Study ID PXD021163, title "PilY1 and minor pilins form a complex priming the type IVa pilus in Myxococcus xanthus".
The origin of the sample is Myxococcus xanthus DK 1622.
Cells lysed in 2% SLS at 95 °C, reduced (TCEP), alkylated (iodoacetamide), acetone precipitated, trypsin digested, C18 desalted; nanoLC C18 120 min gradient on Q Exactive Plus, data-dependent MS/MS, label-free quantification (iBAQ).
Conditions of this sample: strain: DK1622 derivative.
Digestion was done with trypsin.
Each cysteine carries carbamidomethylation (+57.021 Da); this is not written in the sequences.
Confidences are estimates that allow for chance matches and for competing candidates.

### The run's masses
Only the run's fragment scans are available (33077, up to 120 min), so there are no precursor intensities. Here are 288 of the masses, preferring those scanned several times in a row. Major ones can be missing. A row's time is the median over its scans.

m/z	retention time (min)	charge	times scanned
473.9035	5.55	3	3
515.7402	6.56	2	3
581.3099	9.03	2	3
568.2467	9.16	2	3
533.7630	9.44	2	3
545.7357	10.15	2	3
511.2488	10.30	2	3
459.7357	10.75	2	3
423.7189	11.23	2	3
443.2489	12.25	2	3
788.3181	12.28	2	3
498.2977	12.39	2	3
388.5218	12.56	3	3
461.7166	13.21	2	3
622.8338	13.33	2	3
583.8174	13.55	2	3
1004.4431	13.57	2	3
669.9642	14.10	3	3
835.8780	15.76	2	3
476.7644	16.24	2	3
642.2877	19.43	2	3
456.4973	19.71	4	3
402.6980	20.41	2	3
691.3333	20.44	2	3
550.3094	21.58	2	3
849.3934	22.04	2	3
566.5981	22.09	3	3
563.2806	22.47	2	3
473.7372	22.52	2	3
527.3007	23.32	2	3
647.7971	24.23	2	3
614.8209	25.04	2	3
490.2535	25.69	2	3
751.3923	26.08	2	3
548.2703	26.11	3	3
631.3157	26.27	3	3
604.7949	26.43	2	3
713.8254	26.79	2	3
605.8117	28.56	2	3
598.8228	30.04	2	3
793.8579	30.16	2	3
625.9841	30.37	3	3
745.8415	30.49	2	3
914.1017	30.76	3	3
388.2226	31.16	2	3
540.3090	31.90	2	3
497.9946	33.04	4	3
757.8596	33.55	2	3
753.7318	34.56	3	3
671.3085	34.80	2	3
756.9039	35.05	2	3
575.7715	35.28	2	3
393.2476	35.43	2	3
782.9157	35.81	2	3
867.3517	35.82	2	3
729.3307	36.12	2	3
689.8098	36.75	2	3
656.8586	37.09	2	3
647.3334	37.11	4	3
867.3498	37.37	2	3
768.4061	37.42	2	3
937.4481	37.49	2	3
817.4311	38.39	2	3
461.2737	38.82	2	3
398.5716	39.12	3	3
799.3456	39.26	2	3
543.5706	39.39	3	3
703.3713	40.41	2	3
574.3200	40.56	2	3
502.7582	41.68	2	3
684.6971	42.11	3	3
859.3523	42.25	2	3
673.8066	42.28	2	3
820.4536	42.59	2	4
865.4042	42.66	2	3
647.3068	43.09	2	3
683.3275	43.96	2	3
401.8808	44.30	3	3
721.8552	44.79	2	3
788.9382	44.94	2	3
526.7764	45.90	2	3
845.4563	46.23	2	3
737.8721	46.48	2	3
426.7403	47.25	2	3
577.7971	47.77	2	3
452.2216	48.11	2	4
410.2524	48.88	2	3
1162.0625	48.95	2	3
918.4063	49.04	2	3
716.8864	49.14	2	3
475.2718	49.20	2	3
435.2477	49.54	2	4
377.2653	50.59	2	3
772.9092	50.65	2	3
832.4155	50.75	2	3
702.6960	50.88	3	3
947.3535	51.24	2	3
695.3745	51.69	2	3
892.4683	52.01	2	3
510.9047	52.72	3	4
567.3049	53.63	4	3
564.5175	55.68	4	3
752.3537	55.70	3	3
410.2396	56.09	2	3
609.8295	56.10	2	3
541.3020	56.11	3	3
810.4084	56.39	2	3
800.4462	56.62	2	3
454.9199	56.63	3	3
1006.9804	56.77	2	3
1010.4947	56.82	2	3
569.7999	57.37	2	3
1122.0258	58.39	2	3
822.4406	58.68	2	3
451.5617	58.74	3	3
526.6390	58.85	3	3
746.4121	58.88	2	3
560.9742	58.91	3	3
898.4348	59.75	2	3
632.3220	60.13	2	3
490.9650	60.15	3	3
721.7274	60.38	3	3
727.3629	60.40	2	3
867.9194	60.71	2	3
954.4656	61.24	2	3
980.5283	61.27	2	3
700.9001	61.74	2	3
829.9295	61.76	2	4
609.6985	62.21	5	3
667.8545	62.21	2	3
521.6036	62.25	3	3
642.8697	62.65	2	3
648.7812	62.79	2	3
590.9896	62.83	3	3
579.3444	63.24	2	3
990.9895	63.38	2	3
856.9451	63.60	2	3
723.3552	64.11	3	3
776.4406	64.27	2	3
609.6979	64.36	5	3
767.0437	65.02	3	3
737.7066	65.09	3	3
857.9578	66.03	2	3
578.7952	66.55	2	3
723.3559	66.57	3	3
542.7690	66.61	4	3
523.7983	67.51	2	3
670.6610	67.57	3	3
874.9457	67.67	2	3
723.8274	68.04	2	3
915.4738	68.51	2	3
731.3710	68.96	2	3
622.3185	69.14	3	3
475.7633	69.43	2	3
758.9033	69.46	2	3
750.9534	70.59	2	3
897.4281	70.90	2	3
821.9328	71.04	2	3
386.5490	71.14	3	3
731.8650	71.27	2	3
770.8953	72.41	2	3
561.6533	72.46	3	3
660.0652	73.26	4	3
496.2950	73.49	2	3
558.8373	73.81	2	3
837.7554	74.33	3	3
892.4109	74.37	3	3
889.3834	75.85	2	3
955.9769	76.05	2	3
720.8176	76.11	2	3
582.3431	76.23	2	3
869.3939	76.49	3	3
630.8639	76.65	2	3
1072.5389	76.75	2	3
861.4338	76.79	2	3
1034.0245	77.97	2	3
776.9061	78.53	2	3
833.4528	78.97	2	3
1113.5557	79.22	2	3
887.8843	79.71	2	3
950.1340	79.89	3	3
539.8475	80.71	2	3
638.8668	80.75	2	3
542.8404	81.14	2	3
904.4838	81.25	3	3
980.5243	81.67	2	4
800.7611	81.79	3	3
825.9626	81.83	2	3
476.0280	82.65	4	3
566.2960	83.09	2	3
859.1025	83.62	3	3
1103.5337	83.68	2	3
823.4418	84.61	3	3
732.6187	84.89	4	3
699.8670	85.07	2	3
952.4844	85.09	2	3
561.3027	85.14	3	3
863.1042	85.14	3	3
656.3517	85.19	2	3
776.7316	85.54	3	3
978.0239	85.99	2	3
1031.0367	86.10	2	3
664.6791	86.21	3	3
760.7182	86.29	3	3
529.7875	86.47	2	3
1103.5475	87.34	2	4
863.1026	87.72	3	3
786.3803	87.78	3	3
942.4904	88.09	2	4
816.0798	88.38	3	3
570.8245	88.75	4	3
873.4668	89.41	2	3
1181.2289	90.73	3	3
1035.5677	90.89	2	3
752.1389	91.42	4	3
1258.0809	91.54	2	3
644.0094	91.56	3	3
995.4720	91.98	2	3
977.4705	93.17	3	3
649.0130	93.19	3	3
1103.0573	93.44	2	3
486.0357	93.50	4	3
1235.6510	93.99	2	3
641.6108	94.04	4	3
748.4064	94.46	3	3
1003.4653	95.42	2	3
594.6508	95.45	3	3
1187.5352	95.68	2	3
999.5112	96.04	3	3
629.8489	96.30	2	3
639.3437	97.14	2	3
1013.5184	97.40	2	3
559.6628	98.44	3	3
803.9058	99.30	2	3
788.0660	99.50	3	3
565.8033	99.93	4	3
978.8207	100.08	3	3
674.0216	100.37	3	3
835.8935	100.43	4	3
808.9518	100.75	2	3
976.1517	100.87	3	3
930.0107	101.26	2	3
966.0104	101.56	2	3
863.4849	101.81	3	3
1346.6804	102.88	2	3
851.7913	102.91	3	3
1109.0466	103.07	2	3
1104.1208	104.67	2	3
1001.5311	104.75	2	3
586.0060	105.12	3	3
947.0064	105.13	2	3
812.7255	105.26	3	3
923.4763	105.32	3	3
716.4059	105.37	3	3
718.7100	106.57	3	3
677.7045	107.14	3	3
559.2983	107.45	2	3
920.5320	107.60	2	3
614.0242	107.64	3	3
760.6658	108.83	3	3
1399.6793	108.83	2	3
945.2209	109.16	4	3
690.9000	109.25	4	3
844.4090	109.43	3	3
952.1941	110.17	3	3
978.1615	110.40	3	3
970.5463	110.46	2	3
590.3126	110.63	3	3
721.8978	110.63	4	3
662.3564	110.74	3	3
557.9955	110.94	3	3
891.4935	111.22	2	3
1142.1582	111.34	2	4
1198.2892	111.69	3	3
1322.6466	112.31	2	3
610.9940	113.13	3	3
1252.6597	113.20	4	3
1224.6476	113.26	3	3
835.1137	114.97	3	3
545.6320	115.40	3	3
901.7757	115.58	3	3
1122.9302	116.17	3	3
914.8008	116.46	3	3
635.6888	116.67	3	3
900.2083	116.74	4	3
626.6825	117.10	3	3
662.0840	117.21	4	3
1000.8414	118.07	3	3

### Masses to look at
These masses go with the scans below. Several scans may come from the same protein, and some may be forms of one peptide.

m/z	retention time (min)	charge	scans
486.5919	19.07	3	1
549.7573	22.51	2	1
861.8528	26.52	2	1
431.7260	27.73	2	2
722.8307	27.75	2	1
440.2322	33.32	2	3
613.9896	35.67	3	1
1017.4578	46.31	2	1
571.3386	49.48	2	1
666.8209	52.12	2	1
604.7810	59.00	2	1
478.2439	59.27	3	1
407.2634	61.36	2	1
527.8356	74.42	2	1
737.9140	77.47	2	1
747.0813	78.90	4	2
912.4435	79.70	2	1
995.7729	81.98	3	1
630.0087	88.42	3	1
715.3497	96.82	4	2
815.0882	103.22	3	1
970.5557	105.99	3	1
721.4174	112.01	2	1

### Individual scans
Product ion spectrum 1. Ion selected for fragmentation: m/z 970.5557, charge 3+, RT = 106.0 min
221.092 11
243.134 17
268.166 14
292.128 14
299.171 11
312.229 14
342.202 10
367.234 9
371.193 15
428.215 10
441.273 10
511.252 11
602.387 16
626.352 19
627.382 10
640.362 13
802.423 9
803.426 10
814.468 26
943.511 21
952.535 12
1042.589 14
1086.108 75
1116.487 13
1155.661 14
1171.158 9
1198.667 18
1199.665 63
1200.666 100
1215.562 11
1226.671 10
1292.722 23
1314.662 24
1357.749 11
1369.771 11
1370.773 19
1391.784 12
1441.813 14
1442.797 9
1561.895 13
Explained peaks: 602.387 = y_6; 814.468 = y_8 +PD; 943.511 = y_9 +E; 1042.589 = y_10 +V; 1155.661 = y_11 +L; 1292.722 = y_12 +H; 1391.784 = y_13 +V; 1561.895 = y_15 +GL; 952.535 = y_19++; 1086.108 = y_22++ +PAV; 1171.158 = y_24++ +GL; 312.229 = b_3 +VVL; 441.273 = b_4 +E; 626.352 = b_6 +QG; 1226.671 = y_25-NH3++; 268.166 = internal GLP; 299.171 = internal QGL; 342.202 = internal VLE; 371.193 = internal LEQ; 428.215 = internal LEQG; 511.252 = internal PAVGAD
Proposed sequence: VVLEQGLPAVGADVGLVHLVEPDGTLALK
Confidence: 90%

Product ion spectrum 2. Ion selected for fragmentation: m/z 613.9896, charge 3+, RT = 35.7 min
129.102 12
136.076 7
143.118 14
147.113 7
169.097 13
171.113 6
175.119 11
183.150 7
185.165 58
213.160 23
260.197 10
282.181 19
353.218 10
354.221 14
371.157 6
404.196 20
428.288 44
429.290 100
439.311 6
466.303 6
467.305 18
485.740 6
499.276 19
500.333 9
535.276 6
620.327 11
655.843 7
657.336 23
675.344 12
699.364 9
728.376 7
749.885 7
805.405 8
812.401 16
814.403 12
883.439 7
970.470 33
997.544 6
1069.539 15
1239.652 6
Explained peaks: 175.119 = y_1 +R; 675.344 = y_6; 812.401 = y_7 +H; 883.439 = y_8 +A; 970.470 = y_9 +S; 485.740 = y_9++; 1069.539 = y_10 +V; 535.276 = y_10++; 1239.652 = y_12 +GL; 620.327 = y_12++; 655.843 = y_13++ +A; 699.364 = y_14++ +S; 749.885 = y_15++ +T; 814.403 = y_16++ +E; 213.160 = b_2 +LV; 657.336 = y_6-H2O; 805.405 = y_16-H2O++; 185.165 = a_2; 143.118 = internal GL-CO; 171.113 = internal GL
Proposed sequence: LVETSAGLVSAHSENAVR
Confidence: 99%

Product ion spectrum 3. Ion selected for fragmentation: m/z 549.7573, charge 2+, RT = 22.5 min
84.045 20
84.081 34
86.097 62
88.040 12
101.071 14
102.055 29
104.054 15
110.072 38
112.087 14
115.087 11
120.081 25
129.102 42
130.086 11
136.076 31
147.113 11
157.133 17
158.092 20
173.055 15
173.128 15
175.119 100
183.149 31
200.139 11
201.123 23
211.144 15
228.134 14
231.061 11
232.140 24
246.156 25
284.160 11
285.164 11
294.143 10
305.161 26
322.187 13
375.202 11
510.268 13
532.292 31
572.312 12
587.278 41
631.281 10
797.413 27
Explained peaks: 175.119 = y_1 +R; 246.156 = y_2 +A; 587.278 = y_5 +PED; 294.143 = y_5++; 797.413 = y_7 +PL; 173.055 = b_2 +DG; 158.092 = y_1-NH3; 88.040 = a_1; 84.045 = immonium E-H2O; 86.097 = immonium L/I; 102.055 = immonium E; 112.087 = immonium R-NH3
Proposed sequence: DGEPLPEDAR
Confidence: 99%

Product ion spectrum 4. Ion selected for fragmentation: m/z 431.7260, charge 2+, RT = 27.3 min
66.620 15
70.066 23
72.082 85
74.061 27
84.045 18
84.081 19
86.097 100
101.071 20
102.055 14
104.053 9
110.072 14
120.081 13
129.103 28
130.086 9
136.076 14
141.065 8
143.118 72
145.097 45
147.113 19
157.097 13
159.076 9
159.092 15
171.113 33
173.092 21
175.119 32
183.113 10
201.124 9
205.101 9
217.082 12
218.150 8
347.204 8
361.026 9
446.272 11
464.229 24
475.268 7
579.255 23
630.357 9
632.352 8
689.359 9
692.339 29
Explained peaks: 175.119 = y_1 +R; 464.229 = y_4 +ASM; 579.255 = y_5 +D; 692.339 = y_6 +L; 171.113 = b_2 +AV; 143.118 = a_2; 141.065 = internal AS-H2O; 159.076 = internal AS; 72.082 = immonium V; 86.097 = immonium L/I; 104.053 = immonium M
Proposed sequence: AVLDASMR
Confidence: 98%

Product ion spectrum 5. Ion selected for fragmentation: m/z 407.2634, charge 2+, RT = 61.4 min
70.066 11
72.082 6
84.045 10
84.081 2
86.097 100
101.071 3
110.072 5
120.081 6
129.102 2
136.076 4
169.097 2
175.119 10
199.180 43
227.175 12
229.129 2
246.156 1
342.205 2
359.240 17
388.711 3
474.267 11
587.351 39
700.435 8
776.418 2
Explained peaks: 175.119 = y_1 +R; 246.156 = y_2 +A; 359.240 = y_3 +L; 474.267 = y_4 +D; 587.351 = y_5 +L; 700.435 = y_6 +L; 227.175 = b_2 +LL; 229.129 = y_2-NH3; 342.205 = y_6-NH3++; 199.180 = a_2; 86.097 = immonium L/I
Proposed sequence: LLLDLAR
Confidence: 95%

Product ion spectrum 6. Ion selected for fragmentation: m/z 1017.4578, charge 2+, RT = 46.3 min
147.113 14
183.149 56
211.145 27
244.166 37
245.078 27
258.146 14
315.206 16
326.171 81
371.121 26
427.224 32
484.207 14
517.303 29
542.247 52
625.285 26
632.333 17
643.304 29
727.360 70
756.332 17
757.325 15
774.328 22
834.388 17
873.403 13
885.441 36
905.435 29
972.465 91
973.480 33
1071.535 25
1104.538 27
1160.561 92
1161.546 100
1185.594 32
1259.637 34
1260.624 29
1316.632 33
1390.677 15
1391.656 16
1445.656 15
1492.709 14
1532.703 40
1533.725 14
Explained peaks: 147.113 = y_1 +K; 244.166 = y_2 +P; 315.206 = y_3 +A; 727.360 = y_7; 885.441 = y_9 +GT; 972.465 = y_10 +S; 1071.535 = y_11 +V; 1185.594 = y_12 +N; 1316.632 = y_13 +M; 1445.656 = y_14 +E; 1532.703 = y_15 +S; 245.078 = b_2 +DE; 427.224 = y_4-NH3; 371.121 = b_4-H2O; 484.207 = b_5-H2O; 258.146 = internal SGL
Proposed sequence: DESGLSEMNVSGTPDAEAPK
Confidence: 90%

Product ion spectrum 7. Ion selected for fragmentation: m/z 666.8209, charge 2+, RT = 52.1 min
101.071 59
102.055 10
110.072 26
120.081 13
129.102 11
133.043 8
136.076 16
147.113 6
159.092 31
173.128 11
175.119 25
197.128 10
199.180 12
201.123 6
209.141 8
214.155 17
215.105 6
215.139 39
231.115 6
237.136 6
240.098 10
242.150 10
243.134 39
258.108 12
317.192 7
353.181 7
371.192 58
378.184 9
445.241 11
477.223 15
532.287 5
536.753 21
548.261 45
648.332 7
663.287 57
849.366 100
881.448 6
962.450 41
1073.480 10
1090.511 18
Explained peaks: 175.119 = y_1 +R; 317.192 = y_3 +AA; 477.223 = y_4 +C; 548.261 = y_5 +A; 663.287 = y_6 +D; 849.366 = y_7 +W; 962.450 = y_8 +L; 1090.511 = y_9 +Q; 243.134 = b_2 +LE; 371.192 = b_3 +Q; 1073.480 = y_9-NH3; 536.753 = y_9-H2O++; 353.181 = b_3-H2O; 215.139 = a_2; 214.155 = internal QL-CO; 240.098 = internal EQ-H2O; 242.150 = internal QL; 258.108 = internal EQ; 101.071 = immonium Q; 102.055 = immonium E; 133.043 = immonium C(cam); 159.092 = immonium W
Proposed sequence: LEQLWDACAAR
Confidence: 99%

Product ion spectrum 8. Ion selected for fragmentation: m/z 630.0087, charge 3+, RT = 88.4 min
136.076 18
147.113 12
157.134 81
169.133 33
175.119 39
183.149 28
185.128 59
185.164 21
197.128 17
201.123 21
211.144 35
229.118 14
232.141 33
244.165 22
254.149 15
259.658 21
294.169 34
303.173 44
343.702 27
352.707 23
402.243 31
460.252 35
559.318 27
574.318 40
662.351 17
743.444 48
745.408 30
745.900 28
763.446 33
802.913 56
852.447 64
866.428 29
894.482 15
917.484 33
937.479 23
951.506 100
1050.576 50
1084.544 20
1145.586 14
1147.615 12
Explained peaks: 175.119 = y_1 +R; 232.141 = y_2 +G; 460.252 = y_4 +VE; 559.318 = y_5 +V; 743.444 = y_7 +LA; 745.408 = y_13++; 802.913 = y_14++ +D; 852.447 = y_15++ +V; 185.128 = b_2 +AL; 917.484 = b_8; 1145.586 = b_10 +PM; 157.134 = a_2
Proposed sequence: ALVDTFRNPMLAVVEGR
Confidence: 99%
Likely interfering peptide: LPVGMSLFAVAR [z=2] - 211.144 = b_2; 763.446 = y_7; 894.482 = y_8; 951.506 = y_9; 1050.576 = y_10

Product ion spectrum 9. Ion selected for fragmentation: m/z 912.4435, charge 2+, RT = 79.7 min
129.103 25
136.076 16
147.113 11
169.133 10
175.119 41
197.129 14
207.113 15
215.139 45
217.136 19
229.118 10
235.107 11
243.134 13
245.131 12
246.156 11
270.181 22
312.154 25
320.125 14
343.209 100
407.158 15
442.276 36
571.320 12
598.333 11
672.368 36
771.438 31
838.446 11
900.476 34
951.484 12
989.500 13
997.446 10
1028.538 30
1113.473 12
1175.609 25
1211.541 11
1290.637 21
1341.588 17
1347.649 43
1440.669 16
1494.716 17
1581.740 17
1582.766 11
Explained peaks: 175.119 = y_1 +R; 246.156 = y_2 +A; 343.209 = y_3 +P; 442.276 = y_4 +V; 571.320 = y_5 +E; 672.368 = y_6 +T; 771.438 = y_7 +V; 900.476 = y_8 +E; 1028.538 = y_9 +Q; 1175.609 = y_10 +F; 1290.637 = y_11 +D; 1347.649 = y_12 +G; 1494.716 = y_13 +F; 1581.740 = y_14 +S; 243.134 = b_2 +EI; 312.154 = b_3-H2O; 215.139 = a_2; 169.133 = internal VP-CO; 197.129 = internal VP; 207.113 = internal SF-CO; 229.118 = internal EV; 235.107 = internal SF; 320.125 = internal FGD; 407.158 = internal SFGD
Proposed sequence: EISFGDFQEVTEVPAR
Confidence: 99%

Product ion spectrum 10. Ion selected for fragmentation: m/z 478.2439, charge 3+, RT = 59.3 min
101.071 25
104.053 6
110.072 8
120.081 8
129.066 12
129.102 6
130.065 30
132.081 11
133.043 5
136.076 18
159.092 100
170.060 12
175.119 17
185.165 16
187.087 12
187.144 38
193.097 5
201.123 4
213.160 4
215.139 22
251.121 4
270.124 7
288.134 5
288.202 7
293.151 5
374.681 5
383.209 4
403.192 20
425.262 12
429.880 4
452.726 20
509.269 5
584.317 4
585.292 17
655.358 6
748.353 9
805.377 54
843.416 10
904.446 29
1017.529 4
Explained peaks: 175.119 = y_1 +R; 288.202 = y_2 +L; 425.262 = y_3 +H; 585.292 = y_4 +C; 293.151 = y_4++; 748.353 = y_5 +Y; 374.681 = y_5++; 805.377 = y_6 +G; 403.192 = y_6++; 904.446 = y_7 +V; 452.726 = y_7++; 1017.529 = y_8 +L; 509.269 = y_8++; 129.066 = b_2 +GA; 101.071 = a_2; 185.165 = internal LV-CO; 187.144 = internal TL-CO; 213.160 = internal LV; 215.139 = internal TL; 270.124 = internal WT-H2O; 288.134 = internal WT; 110.072 = immonium H; 133.043 = immonium C(cam); 136.076 = immonium Y; 159.092 = immonium W
Proposed sequence: GAWTLVGYCHLR
Confidence: 99%

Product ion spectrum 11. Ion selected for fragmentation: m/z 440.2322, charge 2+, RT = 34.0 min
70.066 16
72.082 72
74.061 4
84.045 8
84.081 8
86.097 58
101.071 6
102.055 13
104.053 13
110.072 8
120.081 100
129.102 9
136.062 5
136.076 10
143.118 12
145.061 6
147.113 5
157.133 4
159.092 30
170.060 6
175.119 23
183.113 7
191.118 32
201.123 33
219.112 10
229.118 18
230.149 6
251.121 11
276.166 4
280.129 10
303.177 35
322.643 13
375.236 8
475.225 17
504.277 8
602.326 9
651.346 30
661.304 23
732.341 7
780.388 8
Explained peaks: 175.119 = y_1 +R; 276.166 = y_2 +T; 375.236 = y_3 +V; 504.277 = y_4 +E; 651.346 = y_5 +F; 780.388 = y_6 +E; 229.118 = b_2 +VE; 201.123 = a_2; 72.082 = immonium V; 74.061 = immonium T; 84.045 = immonium E-H2O; 102.055 = immonium E; 120.081 = immonium F
Proposed sequence: VEFEVTR
Confidence: 99%

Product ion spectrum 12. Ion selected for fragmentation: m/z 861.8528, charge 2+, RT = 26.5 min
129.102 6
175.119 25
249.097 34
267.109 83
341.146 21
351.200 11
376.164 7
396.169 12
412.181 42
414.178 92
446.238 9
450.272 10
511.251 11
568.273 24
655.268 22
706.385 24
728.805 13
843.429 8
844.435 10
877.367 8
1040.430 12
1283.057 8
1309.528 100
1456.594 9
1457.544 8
Explained peaks: 175.119 = y_1 +R; 446.238 = y_4 +AAE; 877.367 = y_9; 1040.430 = y_10 +Y; 1309.528 = y_13 +PGD; 655.268 = y_13++; 1456.594 = y_14 +F; 728.805 = y_14++; 267.109 = b_2 +EH; 414.178 = b_3 +F; 249.097 = b_2-H2O; 396.169 = b_3-H2O
Proposed sequence: EHFPGDYGGSDDAAER
Confidence: 90%

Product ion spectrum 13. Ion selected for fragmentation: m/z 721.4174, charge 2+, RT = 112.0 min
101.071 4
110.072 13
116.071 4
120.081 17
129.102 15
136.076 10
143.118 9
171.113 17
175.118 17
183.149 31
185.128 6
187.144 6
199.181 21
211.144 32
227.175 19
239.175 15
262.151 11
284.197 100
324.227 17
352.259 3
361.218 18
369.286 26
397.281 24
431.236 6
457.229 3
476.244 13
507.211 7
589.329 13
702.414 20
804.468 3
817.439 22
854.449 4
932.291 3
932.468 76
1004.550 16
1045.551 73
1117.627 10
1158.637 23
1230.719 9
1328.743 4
Explained peaks: 175.118 = y_1 +R; 262.151 = y_2 +S; 361.218 = y_3 +V; 476.244 = y_4 +D; 589.329 = y_5 +L; 702.414 = y_6 +L; 817.439 = y_7 +D; 932.468 = y_8 +D; 1045.551 = y_9 +I; 1158.637 = y_10 +L; 1328.743 = y_12 +GL; 171.113 = b_2 +LG; 284.197 = b_3 +L; 397.281 = b_4 +L; 143.118 = a_2; 369.286 = a_4; 199.181 = internal LL-CO; 227.175 = internal LL; 457.229 = internal LIDD
Proposed sequence: LGLLIDDLLDVSR
Confidence: 99%

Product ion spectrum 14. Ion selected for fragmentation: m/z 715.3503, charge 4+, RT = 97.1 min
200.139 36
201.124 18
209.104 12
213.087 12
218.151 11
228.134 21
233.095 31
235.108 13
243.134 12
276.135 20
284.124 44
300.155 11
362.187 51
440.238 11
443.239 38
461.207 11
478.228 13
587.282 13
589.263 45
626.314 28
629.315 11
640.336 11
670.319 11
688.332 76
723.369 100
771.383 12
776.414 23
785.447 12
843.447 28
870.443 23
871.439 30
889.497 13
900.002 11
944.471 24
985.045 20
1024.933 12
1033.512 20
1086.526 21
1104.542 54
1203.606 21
Explained peaks: 440.238 = y_3 +QHR; 626.314 = y_4 +W; 723.369 = y_5 +P; 362.187 = y_5++; 870.443 = y_6 +F; 1033.512 = y_7 +Y; 1104.542 = y_8 +A; 1203.606 = y_9 +V; 944.471 = y_15++; 461.207 = b_4; 589.263 = b_5 +Q; 688.332 = b_6 +V; 670.319 = b_6-H2O; 200.139 = internal QV-CO; 201.124 = internal SL; 209.104 = internal AH; 213.087 = internal PD; 228.134 = internal QV; 235.108 = internal FS; 243.134 = internal LE; 276.135 = internal FQ; 284.124 = internal PAD; 587.282 = internal PDFQV
Proposed sequence: TPDFQVPADFSLEAHVAYFPWQHR
Confidence: 90%

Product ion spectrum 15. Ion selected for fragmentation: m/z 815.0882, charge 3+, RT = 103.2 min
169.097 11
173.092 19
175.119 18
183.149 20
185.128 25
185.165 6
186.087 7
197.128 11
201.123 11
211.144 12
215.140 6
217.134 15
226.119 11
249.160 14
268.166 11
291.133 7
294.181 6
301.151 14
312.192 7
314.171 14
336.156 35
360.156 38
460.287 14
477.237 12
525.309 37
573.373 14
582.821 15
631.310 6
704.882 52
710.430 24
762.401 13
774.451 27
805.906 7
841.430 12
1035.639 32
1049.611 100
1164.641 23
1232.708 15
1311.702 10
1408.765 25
Explained peaks: 175.119 = y_1 +R; 460.287 = y_4 +ALT; 573.373 = y_5 +L; 710.430 = y_6 +H; 1049.611 = y_9 +PEI; 525.309 = y_9++; 1164.641 = y_10 +D; 582.821 = y_10++; 1311.702 = y_11 +F; 1408.765 = y_12 +P; 704.882 = y_12++; 805.906 = y_14++ +SD; 841.430 = y_15++ +A; 173.092 = b_2 +TA; 336.156 = b_3 +Y; 762.401 = b_7; 631.310 = b_6-H2O; 185.128 = internal AL; 197.128 = internal LT-H2O; 215.140 = internal LT; 314.171 = internal LEA; 360.156 = internal DPF; 477.237 = internal AYLE
Proposed sequence: TAYLEALASDPFDPEIHLALTR
Confidence: 99%

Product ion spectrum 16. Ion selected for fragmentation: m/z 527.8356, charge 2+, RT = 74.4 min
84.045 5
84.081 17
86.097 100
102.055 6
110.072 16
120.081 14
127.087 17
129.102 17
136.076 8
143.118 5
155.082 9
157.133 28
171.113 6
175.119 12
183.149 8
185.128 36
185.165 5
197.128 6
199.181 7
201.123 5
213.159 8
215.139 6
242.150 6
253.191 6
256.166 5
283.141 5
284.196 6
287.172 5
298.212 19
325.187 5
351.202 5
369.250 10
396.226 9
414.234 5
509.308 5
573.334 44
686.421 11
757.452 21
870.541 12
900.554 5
Explained peaks: 175.119 = y_1 +R; 573.334 = y_5; 287.172 = y_5++; 686.421 = y_6 +L; 757.452 = y_7 +A; 870.541 = y_8 +L; 185.128 = b_2 +AL; 298.212 = b_3 +L; 369.250 = b_4 +A; 157.133 = a_2; 197.128 = internal LT-H2O; 215.139 = internal LT; 86.097 = immonium L/I
Proposed sequence: ALLALPLTSR
Confidence: 99%

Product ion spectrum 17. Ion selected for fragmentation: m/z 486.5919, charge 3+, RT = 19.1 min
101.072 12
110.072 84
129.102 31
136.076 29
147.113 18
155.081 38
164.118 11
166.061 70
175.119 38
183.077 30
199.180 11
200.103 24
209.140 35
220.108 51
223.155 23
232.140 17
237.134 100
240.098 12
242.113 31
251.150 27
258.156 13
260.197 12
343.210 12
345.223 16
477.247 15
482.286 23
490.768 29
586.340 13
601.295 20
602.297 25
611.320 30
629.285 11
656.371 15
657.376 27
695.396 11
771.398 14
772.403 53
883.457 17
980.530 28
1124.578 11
Explained peaks: 175.119 = y_1 +R; 232.140 = y_2 +G; 345.223 = y_3 +L; 482.286 = y_4 +H; 695.396 = y_6 +NV; 980.530 = y_9 +PST; 490.768 = y_9++; 1124.578 = y_11 +GS; 611.320 = y_12++ +P; 237.134 = b_2 +VH; 209.140 = a_2; 155.081 = internal PG; 223.155 = internal HL-CO; 242.113 = internal PGS; 251.150 = internal HL; 110.072 = immonium H
Proposed sequence: VHPGSPSTNVHLGR
Confidence: 99%

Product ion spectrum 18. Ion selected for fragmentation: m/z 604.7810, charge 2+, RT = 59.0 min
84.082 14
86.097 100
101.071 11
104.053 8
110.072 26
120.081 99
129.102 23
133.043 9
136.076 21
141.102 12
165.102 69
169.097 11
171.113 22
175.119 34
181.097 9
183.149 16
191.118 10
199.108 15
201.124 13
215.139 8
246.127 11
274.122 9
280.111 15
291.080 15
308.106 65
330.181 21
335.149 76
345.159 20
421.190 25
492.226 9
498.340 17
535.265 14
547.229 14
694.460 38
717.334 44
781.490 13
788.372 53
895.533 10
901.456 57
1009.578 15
Explained peaks: 175.119 = y_1 +R; 335.149 = y_2 +C; 547.229 = y_4 +PD; 717.334 = y_6 +LG; 788.372 = y_7 +A; 901.456 = y_8 +L; 308.106 = b_2 +FC; 421.190 = b_3 +L; 492.226 = b_4 +A; 280.111 = a_2; 171.113 = internal LG; 246.127 = internal CL-CO; 274.122 = internal CL; 345.159 = internal CLA; 86.097 = immonium L/I; 120.081 = immonium F; 133.043 = immonium C(cam)
Proposed sequence: FCLALGPDCR
Confidence: 99%

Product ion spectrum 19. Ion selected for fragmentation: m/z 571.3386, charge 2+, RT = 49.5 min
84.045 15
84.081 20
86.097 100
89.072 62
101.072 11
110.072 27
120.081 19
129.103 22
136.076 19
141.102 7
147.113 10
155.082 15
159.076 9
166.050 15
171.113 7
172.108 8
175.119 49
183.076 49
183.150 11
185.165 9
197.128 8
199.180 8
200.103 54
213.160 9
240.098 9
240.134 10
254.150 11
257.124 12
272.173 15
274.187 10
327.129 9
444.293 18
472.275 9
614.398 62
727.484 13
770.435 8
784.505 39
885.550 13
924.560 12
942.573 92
Explained peaks: 175.119 = y_1 +R; 274.187 = y_2 +V; 444.293 = y_4 +AV; 614.398 = y_6 +GL; 727.484 = y_7 +L; 784.505 = y_8 +G; 885.550 = y_9 +T; 942.573 = y_10 +G; 200.103 = b_2 +AQ; 257.124 = b_3 +G; 924.560 = y_10-H2O; 183.076 = b_2-NH3; 240.098 = b_3-NH3; 172.108 = a_2; 159.076 = internal GT; 171.113 = internal GL; 84.045 = immonium Q-NH3; 86.097 = immonium L/I; 101.072 = immonium Q
Proposed sequence: AQGTGLGLAVVR
Confidence: 99%

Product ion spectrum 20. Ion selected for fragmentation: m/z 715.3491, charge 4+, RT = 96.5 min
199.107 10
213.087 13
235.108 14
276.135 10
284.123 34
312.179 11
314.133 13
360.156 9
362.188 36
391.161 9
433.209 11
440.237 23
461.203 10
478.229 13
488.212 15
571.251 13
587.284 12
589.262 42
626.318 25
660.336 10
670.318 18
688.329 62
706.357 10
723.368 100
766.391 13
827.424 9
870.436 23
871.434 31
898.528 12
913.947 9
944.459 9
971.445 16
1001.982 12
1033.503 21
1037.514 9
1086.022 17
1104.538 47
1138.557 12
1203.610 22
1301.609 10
Same precursor as scan 14. The peaks in common include scan 14's y_4, y_5, y_5++, y_6, y_7, y_8, y_9 and y_15++.
Explained peaks: 312.179 = y_2 +HR; 440.237 = y_3 +Q; 626.318 = y_4 +W; 723.368 = y_5 +P; 362.188 = y_5++; 870.436 = y_6 +F; 1033.503 = y_7 +Y; 1104.538 = y_8 +A; 1203.610 = y_9 +V; 706.357 = y_11++ +AH; 827.424 = y_13++ +LE; 944.459 = y_15++ +FS; 1001.982 = y_16++ +D; 1037.514 = y_17++ +A; 1086.022 = y_18++ +P; 199.107 = b_2 +TP; 314.133 = b_3 +D; 461.203 = b_4 +F; 589.262 = b_5 +Q; 688.329 = b_6 +V; 971.445 = b_9 +PAD; 571.251 = b_5-H2O; 670.318 = b_6-H2O; 1301.609 = b_12-NH3; 433.209 = a_4; 660.336 = a_6; 213.087 = internal PD; 235.108 = internal FS; 276.135 = internal FQ; 284.123 = internal PAD; 360.156 = internal PDF; 391.161 = internal DFQ; 488.212 = internal PDFQ; 587.284 = internal PDFQV
Proposed sequence: TPDFQVPADFSLEAHVAYFPWQHR
Confidence: 99%

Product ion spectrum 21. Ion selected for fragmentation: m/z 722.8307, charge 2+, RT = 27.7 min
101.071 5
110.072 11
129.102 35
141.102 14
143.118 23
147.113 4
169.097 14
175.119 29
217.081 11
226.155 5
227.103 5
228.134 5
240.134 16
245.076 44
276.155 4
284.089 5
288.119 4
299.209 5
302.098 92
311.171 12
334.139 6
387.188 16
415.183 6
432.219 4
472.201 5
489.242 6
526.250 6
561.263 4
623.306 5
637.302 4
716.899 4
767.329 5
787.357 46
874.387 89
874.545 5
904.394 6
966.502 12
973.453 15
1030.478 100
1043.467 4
Explained peaks: 175.119 = y_1 +R; 432.219 = y_3 +QE; 561.263 = y_4 +E; 787.357 = y_6 +PE; 874.387 = y_7 +S; 973.453 = y_8 +V; 1030.478 = y_9 +G; 245.076 = b_2 +DE; 302.098 = b_3 +G; 415.183 = b_4 +I; 472.201 = b_5 +G; 284.089 = b_3-H2O; 217.081 = a_2; 387.188 = a_4; 227.103 = internal PE; 228.134 = internal GIG; 101.071 = immonium Q
Proposed sequence: DEGIGVSPEEQER
Confidence: 99%

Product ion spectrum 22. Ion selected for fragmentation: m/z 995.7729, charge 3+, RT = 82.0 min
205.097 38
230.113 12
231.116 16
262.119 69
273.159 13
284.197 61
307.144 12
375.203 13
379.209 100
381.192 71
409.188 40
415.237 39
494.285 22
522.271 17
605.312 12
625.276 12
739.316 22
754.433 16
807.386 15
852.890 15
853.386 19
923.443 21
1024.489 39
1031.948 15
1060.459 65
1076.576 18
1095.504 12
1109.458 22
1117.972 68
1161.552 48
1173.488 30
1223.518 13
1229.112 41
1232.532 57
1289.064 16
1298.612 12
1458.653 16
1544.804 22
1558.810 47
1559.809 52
Explained peaks: 379.209 = y_3 +GFR; 625.276 = y_5 +MD; 739.316 = y_6 +N; 1024.489 = y_9 +TAI; 1161.552 = y_10 +H; 1298.612 = y_11 +H; 1458.653 = y_12 +C; 852.890 = y_14++ +VF; 1060.459 = y_19++; 1117.972 = y_20++ +D; 1232.532 = y_22++ +TQ; 1289.064 = y_23++ +I; 205.097 = b_2 +GF; 262.119 = b_3 +G; 409.188 = b_4 +F; 522.271 = b_5 +I; 1031.948 = b_19++; 1109.458 = y_20-NH3++; 1173.488 = y_21-NH3++; 1223.518 = y_22-H2O++; 605.312 = b_6-H2O; 381.192 = a_4; 230.113 = internal TQ; 853.386 = y_14++ isotope
Proposed sequence: GFGFITQDGGGEDVFCHHTAINMDGFR
Confidence: 65%
Alternative assignments: GFGFLTQDGGGEDVFCHHTAINMDGFR - 30%

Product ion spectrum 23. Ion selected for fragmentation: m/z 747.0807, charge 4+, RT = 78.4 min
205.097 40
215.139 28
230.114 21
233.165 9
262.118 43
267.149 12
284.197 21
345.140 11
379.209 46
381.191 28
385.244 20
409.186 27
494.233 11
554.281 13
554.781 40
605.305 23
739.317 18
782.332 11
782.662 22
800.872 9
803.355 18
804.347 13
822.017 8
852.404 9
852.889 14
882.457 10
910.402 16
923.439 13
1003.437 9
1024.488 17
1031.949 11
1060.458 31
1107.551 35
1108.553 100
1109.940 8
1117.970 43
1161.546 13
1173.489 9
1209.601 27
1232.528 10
Explained peaks: 379.209 = y_3 +GFR; 494.233 = y_4 +D; 739.317 = y_6 +NM; 852.404 = y_7 +I; 1024.488 = y_9 +TA; 1161.546 = y_10 +H; 803.355 = y_13++ +FCH; 852.889 = y_14++ +V; 910.402 = y_15++ +D; 1003.437 = y_17++ +GE; 1060.458 = y_19++ +GG; 1117.970 = y_20++ +D; 1232.528 = y_22++ +TQ; 822.017 = y_22+++; 205.097 = b_2 +GF; 262.118 = b_3 +G; 409.186 = b_4 +F; 1173.489 = y_21-NH3++; 605.305 = b_6-H2O; 381.191 = a_4; 215.139 = internal IT; 230.114 = internal TQ; 345.140 = internal TQD
Proposed sequence: GFGFITQDGGGEDVFCHHTAINMDGFR
Confidence: 65%
Alternative assignments: GFGFLTQDGGGEDVFCHHTAINMDGFR - 30%

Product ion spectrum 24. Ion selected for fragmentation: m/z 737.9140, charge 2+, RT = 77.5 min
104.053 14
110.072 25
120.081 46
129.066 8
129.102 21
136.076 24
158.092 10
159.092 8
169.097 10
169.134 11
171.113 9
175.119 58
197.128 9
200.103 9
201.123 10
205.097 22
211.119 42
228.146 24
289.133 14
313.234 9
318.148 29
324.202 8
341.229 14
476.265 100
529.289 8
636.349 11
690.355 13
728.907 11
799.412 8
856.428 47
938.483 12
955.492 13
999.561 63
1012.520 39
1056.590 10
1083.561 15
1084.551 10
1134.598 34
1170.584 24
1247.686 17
Explained peaks: 175.119 = y_1 +R; 476.265 = y_4 +GLM; 690.355 = y_6 +VD; 938.483 = y_8 +TF; 1134.598 = y_10 +PV; 1247.686 = y_11 +L; 228.146 = b_2 +AR; 341.229 = b_3 +L; 999.561 = b_9; 1056.590 = b_10 +G; 158.092 = y_1-NH3; 289.133 = y_2-NH3; 211.119 = b_2-NH3; 324.202 = b_3-NH3; 313.234 = a_3; 728.907 = p-H2O++; 169.134 = internal PV-CO; 171.113 = internal GL; 197.128 = internal PV; 201.123 = internal VT; 104.053 = immonium M; 120.081 = immonium F
Proposed sequence: ARLPVTFVDGLMR
Confidence: 99%
Likely interfering peptide: FGVSAGVGYSFGAVR [z=2] - 205.097 = b_2; 636.349 = y_6; 799.412 = y_7; 856.428 = y_8; 1012.520 = y_10; 1083.561 = y_11; 1170.584 = y_12

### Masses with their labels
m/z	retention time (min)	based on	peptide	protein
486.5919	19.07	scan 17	VHPGSPSTNVHLGR	TPR domain protein (Q1CY08)
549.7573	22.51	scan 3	DGEPLPEDAR	histidine kinase (Q1DDD6)
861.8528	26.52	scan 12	EHFPGDYGGSDDAAER	Uncharacterized protein (Q1DCK7)
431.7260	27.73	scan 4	AVLDASMR	histidine kinase (Q1CVR8)
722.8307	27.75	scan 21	DEGIGVSPEEQER	histidine kinase (Q1CVR8)
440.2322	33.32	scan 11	VEFEVTR	cspE
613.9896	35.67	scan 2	LVETSAGLVSAHSENAVR	histidine kinase (Q1DDD6)
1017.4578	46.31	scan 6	DESGLSEMNVSGTPDAEAPK	TPR domain protein (Q1CY08)
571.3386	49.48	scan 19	AQGTGLGLAVVR	histidine kinase (Q1DDD6)
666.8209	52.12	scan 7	LEQLWDACAAR	Uncharacterized protein (Q1DCK7)
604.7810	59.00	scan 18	FCLALGPDCR	Uncharacterized protein (Q1DCK7)
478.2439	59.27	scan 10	GAWTLVGYCHLR	Uncharacterized protein (Q1DCK7)
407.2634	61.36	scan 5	LLLDLAR	histidine kinase (Q1DDD6)
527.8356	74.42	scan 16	ALLALPLTSR	histidine kinase (Q1DDD6)
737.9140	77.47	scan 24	ARLPVTFVDGLMR	Uncharacterized protein (Q1DCK7)
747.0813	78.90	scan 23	GFGFITQDGGGEDVFCHHTAINMDGFR (I or L uncertain)	cspE
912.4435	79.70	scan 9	EISFGDFQEVTEVPAR	TPR domain protein (Q1CY08)
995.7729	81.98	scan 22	GFGFITQDGGGEDVFCHHTAINMDGFR (I or L uncertain)	cspE
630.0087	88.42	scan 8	ALVDTFRNPMLAVVEGR	histidine kinase (Q1DDD6)
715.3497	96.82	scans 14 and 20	TPDFQVPADFSLEAHVAYFPWQHR	Uncharacterized protein (Q1DCK7)
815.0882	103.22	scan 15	TAYLEALASDPFDPEIHLALTR	TPR domain protein (Q1CY08)
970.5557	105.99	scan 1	VVLEQGLPAVGADVGLVHLVEPDGTLALK	histidine kinase (Q1CVR8)
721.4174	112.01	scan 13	LGLLIDDLLDVSR	histidine kinase (Q1CVR8)

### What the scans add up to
- Scans 1, 4, 13 and 21: 4 peptides of histidine kinase (MXAN_7398, Q1CVR8). These scans cover residues 224-252, 658-665, 829-841 and 932-944 of its 999 residues.
- Scans 2, 3, 5, 8, 16 and 19: 6 peptides of histidine kinase (MXAN_1077, Q1DDD6). These scans cover residues 13-29, 133-150, 178-187, 422-428, 528-537 and 784-795 of its 830 residues.
- Scans 6, 9, 15 and 17: 4 peptides of TPR domain protein (MXAN_6595, Q1CY08). These scans cover residues 399-414, 477-490, 503-524 and 563-582 of its 593 residues.
- Scans 7, 10, 12, 14, 18, 20 and 24: 6 peptides of Uncharacterized protein (MXAN_1359, Q1DCK7). These scans cover residues 28-43, 152-162, 192-203, 226-249 and 287-309 of its 340 residues.
- Scans 11, 22 and 23: 2 peptides of Cold-shock protein CspE (cspE, Q1CZK1). These scans cover residues 14-40 and 48-54 of its 68 residues.